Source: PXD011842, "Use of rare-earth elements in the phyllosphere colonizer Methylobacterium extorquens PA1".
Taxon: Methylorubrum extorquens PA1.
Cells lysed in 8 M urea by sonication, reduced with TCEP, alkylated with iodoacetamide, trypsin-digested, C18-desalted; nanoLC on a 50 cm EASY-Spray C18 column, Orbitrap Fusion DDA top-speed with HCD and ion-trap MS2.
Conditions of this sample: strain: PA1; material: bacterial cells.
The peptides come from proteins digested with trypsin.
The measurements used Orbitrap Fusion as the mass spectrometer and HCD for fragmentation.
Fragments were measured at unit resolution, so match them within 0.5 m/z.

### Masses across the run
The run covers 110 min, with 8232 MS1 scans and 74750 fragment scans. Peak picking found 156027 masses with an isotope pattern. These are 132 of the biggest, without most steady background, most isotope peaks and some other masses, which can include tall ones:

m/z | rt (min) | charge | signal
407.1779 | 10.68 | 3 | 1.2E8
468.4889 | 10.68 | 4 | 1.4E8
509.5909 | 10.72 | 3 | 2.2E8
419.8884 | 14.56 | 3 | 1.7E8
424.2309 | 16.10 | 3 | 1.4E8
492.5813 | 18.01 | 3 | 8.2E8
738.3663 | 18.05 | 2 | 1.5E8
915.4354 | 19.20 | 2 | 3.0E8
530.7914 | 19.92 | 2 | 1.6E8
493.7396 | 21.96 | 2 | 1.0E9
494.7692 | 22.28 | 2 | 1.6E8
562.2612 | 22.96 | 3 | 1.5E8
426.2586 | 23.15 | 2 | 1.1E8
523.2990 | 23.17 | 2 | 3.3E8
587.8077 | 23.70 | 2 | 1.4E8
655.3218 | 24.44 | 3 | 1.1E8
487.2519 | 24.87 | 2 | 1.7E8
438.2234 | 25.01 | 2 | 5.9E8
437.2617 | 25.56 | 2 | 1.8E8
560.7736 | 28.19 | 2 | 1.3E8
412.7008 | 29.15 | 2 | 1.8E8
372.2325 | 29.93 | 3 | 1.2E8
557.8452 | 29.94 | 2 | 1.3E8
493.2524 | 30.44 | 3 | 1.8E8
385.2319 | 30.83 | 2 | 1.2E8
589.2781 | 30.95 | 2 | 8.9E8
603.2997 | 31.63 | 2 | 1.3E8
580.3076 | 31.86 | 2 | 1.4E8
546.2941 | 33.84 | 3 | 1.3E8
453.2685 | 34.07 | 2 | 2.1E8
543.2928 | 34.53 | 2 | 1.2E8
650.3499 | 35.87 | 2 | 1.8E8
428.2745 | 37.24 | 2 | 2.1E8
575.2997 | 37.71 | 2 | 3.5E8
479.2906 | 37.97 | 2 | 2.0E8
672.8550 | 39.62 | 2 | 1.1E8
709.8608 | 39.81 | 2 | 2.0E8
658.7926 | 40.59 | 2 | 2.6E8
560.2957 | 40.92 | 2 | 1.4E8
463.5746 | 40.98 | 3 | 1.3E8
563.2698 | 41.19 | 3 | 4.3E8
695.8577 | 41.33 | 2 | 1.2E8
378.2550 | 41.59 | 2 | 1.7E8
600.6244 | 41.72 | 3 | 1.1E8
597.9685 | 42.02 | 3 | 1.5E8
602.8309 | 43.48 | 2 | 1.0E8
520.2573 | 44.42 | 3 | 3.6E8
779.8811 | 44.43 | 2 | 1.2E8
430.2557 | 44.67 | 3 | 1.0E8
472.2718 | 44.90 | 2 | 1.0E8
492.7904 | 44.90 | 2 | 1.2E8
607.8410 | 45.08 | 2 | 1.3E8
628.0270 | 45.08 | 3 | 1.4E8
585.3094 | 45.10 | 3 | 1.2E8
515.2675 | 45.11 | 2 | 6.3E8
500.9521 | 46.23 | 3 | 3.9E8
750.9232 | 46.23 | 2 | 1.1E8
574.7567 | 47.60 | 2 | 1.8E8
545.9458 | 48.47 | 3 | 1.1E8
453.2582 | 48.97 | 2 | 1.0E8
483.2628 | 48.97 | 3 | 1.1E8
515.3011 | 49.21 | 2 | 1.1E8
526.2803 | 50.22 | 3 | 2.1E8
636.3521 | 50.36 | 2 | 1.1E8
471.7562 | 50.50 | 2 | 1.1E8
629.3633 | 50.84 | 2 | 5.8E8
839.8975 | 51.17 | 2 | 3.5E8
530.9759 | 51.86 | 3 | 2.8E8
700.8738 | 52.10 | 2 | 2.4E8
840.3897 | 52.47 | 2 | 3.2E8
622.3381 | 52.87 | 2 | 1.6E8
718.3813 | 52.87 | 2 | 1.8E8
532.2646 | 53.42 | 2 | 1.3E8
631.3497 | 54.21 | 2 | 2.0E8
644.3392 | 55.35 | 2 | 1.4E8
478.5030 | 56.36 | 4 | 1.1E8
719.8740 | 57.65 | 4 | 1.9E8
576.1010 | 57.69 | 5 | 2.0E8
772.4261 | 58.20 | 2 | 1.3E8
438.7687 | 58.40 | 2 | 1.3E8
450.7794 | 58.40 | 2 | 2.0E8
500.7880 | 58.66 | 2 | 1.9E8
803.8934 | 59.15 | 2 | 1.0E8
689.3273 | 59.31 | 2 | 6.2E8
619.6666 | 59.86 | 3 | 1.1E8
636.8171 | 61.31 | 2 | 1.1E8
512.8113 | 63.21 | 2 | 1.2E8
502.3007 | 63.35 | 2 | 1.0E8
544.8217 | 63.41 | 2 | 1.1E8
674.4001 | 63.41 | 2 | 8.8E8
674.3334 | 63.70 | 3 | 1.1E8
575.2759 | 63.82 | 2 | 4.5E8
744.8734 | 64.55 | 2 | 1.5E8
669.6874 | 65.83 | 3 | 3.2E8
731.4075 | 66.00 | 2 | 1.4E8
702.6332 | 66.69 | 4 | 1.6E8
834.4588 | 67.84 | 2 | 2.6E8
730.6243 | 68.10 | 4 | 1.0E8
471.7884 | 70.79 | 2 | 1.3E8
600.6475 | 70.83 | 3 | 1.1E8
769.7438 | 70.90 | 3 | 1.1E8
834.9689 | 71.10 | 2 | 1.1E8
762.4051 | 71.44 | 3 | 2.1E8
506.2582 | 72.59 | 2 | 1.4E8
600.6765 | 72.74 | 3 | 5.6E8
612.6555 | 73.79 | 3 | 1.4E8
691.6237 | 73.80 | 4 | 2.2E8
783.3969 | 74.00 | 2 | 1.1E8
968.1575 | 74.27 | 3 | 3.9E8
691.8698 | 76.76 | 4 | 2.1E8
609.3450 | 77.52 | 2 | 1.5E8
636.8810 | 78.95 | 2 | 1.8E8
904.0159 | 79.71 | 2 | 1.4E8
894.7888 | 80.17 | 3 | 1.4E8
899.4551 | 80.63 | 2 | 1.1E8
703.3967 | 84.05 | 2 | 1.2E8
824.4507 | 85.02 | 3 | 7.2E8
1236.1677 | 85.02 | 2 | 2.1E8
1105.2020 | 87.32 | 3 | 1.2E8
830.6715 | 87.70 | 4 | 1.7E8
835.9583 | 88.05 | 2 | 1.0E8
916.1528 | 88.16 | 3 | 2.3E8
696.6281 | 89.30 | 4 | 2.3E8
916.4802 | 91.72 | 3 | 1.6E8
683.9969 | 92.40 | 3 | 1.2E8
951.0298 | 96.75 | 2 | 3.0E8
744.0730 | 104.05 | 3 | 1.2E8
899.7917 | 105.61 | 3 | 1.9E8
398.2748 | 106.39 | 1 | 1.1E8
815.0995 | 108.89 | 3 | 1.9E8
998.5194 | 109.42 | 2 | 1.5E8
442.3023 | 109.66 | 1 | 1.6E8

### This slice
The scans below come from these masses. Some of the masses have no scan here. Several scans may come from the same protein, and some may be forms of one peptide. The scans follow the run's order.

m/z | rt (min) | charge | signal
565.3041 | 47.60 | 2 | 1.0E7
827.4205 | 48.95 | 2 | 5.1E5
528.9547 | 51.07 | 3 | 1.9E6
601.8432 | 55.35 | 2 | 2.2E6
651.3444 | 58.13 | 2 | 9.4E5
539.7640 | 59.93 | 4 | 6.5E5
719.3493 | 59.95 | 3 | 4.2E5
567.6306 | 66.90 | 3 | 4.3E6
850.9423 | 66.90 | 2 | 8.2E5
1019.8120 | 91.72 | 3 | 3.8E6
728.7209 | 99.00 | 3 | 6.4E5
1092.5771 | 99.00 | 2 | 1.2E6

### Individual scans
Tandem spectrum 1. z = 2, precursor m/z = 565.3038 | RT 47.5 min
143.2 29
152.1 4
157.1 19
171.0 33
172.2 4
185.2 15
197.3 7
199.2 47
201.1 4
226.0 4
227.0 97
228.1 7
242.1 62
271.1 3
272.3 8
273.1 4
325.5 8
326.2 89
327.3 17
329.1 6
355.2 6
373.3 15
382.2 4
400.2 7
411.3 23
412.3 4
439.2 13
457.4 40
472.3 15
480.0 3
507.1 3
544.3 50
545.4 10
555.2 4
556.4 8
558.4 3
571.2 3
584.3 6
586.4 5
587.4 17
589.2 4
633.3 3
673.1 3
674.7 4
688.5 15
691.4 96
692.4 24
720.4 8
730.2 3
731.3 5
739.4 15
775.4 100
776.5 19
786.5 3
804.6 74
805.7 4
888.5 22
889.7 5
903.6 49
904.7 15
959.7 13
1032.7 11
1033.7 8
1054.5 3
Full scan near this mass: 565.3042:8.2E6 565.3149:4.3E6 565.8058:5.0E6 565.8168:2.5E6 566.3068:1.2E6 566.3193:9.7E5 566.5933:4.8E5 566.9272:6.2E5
Labelled peaks: 227.0 b2, 691.4 y7, 326.2 b3, 804.6 y8, 544.3 y6, 903.6 y9, 199.2 a2, 457.4 y5, 692.4 y7 isotope, 411.3 a4, 157.1 y1-H2O, 904.7 y9 isotope, 439.2 b4, 1032.7 y10, 545.4 y6 isotope, 1033.7 y10 isotope, 556.4 precursor-H2O 2+, 400.2 y4, 586.4 b5, 805.7 y8 isotope, 558.4 a5, 786.5 y8-H2O
Top candidate: PEVIFSGPAGR (prob. 0.99)

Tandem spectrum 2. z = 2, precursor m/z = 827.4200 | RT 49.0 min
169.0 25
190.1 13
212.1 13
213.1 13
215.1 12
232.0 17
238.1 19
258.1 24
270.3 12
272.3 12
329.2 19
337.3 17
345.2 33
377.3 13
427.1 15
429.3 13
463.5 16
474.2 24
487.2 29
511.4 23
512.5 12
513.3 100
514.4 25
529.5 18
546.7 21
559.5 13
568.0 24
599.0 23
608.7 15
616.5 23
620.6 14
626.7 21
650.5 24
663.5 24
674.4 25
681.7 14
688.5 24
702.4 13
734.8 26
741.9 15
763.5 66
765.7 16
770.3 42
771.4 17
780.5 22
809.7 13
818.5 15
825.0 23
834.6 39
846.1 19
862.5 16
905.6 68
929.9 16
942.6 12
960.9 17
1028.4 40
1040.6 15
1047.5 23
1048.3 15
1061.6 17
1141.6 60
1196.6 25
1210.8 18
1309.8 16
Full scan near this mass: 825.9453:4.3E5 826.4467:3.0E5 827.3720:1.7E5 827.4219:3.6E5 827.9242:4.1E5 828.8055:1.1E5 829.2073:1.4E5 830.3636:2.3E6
Labelled peaks: 513.3 y5, 905.6 y9, 763.5 y7, 1141.6 b11, 770.3 y15 2+, 1028.4 b10, 834.6 y8, 169.0 b2-H2O, 1196.6 y11, 514.4 y5 isotope, 258.1 b3, 663.5 y12 2+, 599.0 y11 2+, 329.2 b4, 818.5 precursor-H2O 2+, 270.3 y2-H2O
Top candidate: DAAAEYQAAHIPGAIR (prob. 0.99)

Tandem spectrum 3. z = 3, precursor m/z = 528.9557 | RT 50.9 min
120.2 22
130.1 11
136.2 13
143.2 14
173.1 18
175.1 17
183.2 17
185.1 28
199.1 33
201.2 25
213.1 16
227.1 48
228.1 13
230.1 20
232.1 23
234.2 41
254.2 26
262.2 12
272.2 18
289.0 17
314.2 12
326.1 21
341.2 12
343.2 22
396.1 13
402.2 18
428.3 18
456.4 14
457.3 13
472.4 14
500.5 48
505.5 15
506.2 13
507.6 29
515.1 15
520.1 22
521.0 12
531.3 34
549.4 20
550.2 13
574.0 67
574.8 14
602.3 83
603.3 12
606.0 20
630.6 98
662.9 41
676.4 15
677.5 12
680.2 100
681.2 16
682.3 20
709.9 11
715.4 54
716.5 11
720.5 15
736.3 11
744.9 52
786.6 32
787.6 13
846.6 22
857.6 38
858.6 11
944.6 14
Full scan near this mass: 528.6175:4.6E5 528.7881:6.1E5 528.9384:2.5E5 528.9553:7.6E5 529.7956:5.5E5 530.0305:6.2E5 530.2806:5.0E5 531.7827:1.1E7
Labelled peaks: 680.2 y13 2+, 630.6 y12 2+ or y5, 574.0 y11 2+, 744.9 y14 2+, 500.5 y10 2+, 227.1 b2, 199.1 a2, 232.1 y2, 343.2 y3-H2O, 120.2 Imm-F, 326.1 b3, 428.3 y8 2+, 175.1 y1
Top candidate: PEVIFSGPAGRLEGR (prob. 0.99)

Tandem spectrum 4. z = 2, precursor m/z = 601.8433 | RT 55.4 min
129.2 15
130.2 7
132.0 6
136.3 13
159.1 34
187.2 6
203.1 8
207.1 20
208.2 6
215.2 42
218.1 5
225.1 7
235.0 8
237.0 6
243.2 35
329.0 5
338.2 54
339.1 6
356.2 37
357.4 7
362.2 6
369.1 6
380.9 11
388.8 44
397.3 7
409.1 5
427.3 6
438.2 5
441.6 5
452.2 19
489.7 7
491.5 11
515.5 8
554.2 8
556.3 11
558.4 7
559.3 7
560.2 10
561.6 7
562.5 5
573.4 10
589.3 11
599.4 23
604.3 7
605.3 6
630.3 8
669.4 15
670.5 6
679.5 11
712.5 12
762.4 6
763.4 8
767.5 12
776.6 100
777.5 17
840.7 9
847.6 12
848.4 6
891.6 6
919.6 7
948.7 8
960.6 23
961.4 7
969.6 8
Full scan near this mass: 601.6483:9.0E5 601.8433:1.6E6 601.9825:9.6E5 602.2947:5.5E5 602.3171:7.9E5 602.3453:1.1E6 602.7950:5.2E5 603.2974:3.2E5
Labelled peaks: 776.6 y8, 338.2 b3-H2O, 388.8 y8 2+, 215.2 a2, 356.2 b3, 243.2 b2, 960.6 y10, 777.5 y8 isotope, 129.2 y1-H2O, 136.3 Imm-Y, 847.6 y9, 679.5 y7, 961.4 y10 isotope, 225.1 b2-H2O, 848.4 y9 isotope, 427.3 b4, 218.1 y2
Top candidate: EILAPGGAYLAK (prob. 0.90)

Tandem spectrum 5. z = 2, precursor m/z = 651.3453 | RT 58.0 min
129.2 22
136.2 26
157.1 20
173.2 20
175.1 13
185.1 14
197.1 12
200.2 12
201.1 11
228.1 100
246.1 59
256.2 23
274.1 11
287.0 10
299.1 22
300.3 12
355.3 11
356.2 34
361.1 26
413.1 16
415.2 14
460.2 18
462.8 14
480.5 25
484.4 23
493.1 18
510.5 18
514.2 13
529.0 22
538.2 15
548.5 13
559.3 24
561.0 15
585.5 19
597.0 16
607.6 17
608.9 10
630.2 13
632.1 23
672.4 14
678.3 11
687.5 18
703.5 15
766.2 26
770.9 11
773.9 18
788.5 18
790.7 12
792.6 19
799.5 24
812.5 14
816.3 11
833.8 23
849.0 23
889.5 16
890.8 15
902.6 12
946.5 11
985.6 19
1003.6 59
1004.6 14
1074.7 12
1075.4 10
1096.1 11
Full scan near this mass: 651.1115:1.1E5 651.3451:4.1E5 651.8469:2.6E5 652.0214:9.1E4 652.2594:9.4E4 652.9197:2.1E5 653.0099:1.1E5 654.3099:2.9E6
Labelled peaks: 228.1 b2, 1003.6 y10, 246.1 y2, 356.2 b4, 361.1 y3, 559.3 y5, 299.1 b3, 157.1 y1-H2O, 460.2 y4, 687.5 y6, 889.5 y8, 413.1 b5, 1004.6 y10 isotope, 175.1 y1, 514.2 b6, 200.2 a2, 946.5 y9
Top candidate: [+43.0058]-ALAGGTTQVVDAR (prob. 0.90)

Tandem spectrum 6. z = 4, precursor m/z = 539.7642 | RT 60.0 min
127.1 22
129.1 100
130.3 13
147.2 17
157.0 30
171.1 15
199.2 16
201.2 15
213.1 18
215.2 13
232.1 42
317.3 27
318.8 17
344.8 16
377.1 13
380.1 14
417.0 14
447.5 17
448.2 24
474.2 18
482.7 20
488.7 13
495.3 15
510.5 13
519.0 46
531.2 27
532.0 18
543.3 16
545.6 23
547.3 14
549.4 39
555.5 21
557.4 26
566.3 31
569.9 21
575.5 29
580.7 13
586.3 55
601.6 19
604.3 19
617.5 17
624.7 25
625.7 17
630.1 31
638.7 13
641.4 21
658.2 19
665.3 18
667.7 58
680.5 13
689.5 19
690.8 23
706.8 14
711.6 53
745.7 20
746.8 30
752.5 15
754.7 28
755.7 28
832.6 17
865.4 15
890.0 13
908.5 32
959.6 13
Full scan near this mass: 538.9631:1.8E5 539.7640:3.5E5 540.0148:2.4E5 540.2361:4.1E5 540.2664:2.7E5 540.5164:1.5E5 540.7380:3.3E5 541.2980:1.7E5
Labelled peaks: 129.1 a2, 667.7 y17 3+, 232.1 y2, 908.5 b8, 630.1 y16 3+, 157.0 b2, 575.5 y10 2+, 754.7 y13 2+, 641.4 y5
Top candidate: GVIIEHQMVEGANHFFDGR (prob. 0.99)

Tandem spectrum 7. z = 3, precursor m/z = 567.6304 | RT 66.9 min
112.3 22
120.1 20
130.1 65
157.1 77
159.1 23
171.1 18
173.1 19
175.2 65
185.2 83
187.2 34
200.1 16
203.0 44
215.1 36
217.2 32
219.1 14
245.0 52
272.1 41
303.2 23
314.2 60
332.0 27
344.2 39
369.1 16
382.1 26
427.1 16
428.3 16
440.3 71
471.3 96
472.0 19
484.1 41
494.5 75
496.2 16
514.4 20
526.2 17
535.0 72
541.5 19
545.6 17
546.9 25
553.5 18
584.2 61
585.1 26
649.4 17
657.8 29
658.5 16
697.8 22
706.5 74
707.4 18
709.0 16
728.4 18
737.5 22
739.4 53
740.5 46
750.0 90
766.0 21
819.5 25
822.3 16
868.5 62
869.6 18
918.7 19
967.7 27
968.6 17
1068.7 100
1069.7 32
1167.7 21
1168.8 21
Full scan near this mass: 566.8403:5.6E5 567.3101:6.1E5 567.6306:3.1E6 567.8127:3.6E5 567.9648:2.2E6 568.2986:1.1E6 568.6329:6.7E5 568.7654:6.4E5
Labelled peaks: 1068.7 y8, 471.3 y11 3+, 750.0 y12 2+, 706.5 y11 2+, 535.0 y8 2+, 440.3 y3, 175.2 y1, 868.5 y6, 584.2 y9 2+, 739.4 y5, 203.0 b2, 484.1 y7 2+, 1069.7 y8 isotope, 657.8 y10 2+, 967.7 y7, 159.1 Imm-W, 303.2 y2, 1167.7 y9, 120.1 Imm-F, 553.5 y4, 869.6 y6 isotope, 968.6 y7 isotope
Top candidate: TTSPFVTVEWLHQR (prob. 0.99)

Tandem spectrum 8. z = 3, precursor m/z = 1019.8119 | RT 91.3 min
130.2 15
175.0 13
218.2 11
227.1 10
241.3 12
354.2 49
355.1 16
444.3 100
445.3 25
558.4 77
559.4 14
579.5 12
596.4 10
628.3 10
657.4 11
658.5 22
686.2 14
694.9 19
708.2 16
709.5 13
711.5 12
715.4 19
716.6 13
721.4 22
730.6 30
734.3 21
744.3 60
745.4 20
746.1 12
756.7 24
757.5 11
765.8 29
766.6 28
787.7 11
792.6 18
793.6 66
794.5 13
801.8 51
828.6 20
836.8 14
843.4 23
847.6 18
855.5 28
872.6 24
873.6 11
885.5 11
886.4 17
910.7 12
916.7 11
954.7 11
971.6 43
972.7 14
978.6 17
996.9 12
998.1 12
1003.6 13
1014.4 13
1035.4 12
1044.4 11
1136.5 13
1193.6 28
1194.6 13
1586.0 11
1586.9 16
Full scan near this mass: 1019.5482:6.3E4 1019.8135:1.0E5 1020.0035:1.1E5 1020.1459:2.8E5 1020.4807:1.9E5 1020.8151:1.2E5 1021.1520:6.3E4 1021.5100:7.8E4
Labelled peaks: 444.3 y4, 558.4 y5, 744.3 y7, 801.8 b17 2+, 971.6 y9, 730.6 b15 2+, 765.8 b16 2+, 855.5 y8-NH3, 445.3 y4 isotope, 872.6 y8, 721.4 b15-H2O 2+, 745.4 y7 isotope, 715.4 a7, 694.9 b14 2+, 792.6 b17-H2O 2+, 130.2 y1-NH3, 836.8 b18 2+, 972.7 y9 isotope, 559.4 y5 isotope, 579.5 y10 2+, 657.4 y6, 1044.4 b21 2+, 873.6 y8 isotope, 218.2 y2
Top candidate: SQGAFDHGSGELSDAAAALDWVQSVNPEAK (prob. 0.90)

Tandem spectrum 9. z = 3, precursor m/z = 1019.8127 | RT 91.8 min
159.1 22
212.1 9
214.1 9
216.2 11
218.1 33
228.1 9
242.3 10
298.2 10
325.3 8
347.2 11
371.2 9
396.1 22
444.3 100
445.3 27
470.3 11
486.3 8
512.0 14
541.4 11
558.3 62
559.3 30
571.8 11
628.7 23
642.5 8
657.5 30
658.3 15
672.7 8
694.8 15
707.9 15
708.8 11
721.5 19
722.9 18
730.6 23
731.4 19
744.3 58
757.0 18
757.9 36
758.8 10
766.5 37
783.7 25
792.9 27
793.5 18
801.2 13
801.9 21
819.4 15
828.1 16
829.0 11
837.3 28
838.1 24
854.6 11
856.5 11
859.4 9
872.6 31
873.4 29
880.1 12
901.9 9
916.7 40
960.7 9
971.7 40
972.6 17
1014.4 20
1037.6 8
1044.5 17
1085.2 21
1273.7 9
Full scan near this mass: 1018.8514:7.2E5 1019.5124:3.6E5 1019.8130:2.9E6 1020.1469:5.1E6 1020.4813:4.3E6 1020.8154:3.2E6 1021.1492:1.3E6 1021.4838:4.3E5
Same precursor as scan 8 and at about the same time. Shared peaks include scan 8's b15 2+, y2, y4, y5, y6, y7, y8 and y9.
Labelled peaks: 444.3 y4, 558.3 y5, 744.3 y7, 971.7 y9, 218.1 y2, 872.6 y8, 657.5 y6, 559.3 y5 isotope, 837.3 b18 2+, 445.3 y4 isotope, 730.6 b15 2+, 159.1 Imm-W, 721.5 b15-H2O 2+, 757.0 b16-H2O 2+, 972.6 y9 isotope, 828.1 b18-H2O 2+, 694.8 b14 2+, 658.3 y6 isotope, 854.6 y8-H2O, 216.2 b2, 541.4 y5-NH3, 347.2 y3, 859.4 a9, 1273.7 b13, 486.3 y9 2+
Top candidate: SQGAFDHGSGELSDAAAALDWVQSVNPEAK (prob. 0.90)

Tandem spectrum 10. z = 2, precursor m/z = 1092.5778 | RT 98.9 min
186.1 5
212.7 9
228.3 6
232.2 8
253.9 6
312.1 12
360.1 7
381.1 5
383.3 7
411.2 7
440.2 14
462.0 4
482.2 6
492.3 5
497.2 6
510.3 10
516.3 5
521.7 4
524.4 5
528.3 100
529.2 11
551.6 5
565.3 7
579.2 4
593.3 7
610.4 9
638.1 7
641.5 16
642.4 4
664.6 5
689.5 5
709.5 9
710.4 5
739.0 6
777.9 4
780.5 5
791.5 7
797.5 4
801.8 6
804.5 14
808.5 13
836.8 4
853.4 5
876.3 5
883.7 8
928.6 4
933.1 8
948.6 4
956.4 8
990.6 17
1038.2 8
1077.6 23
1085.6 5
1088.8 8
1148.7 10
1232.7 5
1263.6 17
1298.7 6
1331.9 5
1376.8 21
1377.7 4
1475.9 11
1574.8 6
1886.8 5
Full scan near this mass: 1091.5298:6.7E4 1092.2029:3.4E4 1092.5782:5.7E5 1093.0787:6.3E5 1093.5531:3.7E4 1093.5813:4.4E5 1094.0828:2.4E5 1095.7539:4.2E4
Labelled peaks: 528.3 y5, 1077.6 y9, 1376.8 y12, 990.6 y8, 1263.6 y11, 641.5 y6, 804.5 y7, 808.5 b8, 529.2 y5 isotope, 1475.9 y13, 1148.7 y10, 510.3 y5-H2O, 610.4 b6, 709.5 b7, 232.2 y2, 791.5 b8-NH3, 593.3 b6-NH3, 1574.8 y14, 228.3 b2, 710.4 b7 isotope, 780.5 a8, 642.4 y6 isotope, 1377.7 y12 isotope
Top candidate: LNAPDVVVLDASWYLPAQGR (prob. 0.99)

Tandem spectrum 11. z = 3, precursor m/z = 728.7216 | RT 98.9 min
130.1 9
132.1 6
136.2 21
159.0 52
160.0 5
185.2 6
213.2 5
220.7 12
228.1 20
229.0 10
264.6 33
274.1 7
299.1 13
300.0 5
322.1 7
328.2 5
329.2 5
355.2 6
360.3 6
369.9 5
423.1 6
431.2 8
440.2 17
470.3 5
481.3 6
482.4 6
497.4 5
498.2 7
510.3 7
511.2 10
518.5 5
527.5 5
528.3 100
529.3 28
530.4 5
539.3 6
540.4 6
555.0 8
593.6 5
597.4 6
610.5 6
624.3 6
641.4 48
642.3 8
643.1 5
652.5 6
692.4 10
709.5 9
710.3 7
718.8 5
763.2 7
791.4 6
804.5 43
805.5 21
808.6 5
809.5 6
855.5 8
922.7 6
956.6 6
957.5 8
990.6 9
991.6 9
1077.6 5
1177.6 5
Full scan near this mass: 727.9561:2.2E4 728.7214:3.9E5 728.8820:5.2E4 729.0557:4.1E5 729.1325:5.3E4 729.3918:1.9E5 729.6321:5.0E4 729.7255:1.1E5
Same neutral mass as scan 10, in a different charge state and at about the same time. The peaks in common include scan 10's b6, b7, b8, y5, y6, y7, y8 and y9.
Labelled peaks: 528.3 y5, 159.0 Imm-W, 641.4 y6, 804.5 y7, 264.6 y5 2+, 529.3 y5 isotope, 805.5 y7 isotope, 136.2 Imm-Y, 228.1 b2, 299.1 b3, 692.4 b7-NH3, 511.2 b5, 709.5 b7, 990.6 y8, 431.2 y4, 642.3 y6 isotope, 539.3 y9 2+, 360.3 y3, 791.4 b8-NH3, 610.5 b6, 1077.6 y9, 808.6 b8
Top candidate: LNAPDVVVLDASWYLPAQGR (prob. 0.99)

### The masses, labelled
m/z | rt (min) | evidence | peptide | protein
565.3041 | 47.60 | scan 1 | PEVIFSGPAGR | Alpha/beta hydrolase (A0A1S1NVF0)
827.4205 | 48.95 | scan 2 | DAAAEYQAAHIPGAIR | sseA
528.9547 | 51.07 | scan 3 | PEVIFSGPAGRLEGR | Alpha/beta hydrolase (A0A1S1NVF0)
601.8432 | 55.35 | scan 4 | EILAPGGAYLAK | rlmE
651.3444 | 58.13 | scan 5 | [+43.0058]-ALAGGTTQVVDAR | a variant or close relative of sseA
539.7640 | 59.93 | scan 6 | GVIIEHQMVEGANHFFDGR | Alpha/beta hydrolase (A0A1S1NVF0)
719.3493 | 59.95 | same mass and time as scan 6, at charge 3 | GVIIEHQMVEGANHFFDGR | Alpha/beta hydrolase (A0A1S1NVF0)
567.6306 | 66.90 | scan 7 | TTSPFVTVEWLHQR | sseA
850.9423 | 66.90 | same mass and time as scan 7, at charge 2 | TTSPFVTVEWLHQR | sseA
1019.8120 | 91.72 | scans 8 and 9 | SQGAFDHGSGELSDAAAALDWVQSVNPEAK | Alpha/beta hydrolase (A0A1S1NVF0)
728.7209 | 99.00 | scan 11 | LNAPDVVVLDASWYLPAQGR | sseA
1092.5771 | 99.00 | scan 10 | LNAPDVVVLDASWYLPAQGR | sseA

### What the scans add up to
- Scans 1, 3, 6, 8 and 9: 4 peptides of Alpha/beta hydrolase (BK022_24635, A0A1S1NVF0, Methylorubrum extorquens). These scans cover residues 2-16, 71-100 and 177-195 of its 218 residues.
- Scans 2, 5, 7, 10 and 11: 4 peptides of 3-mercaptopyruvate sulfurtransferase (sseA, A0A2N9ARF7, Methylorubrum extorquens) or of its close relatives.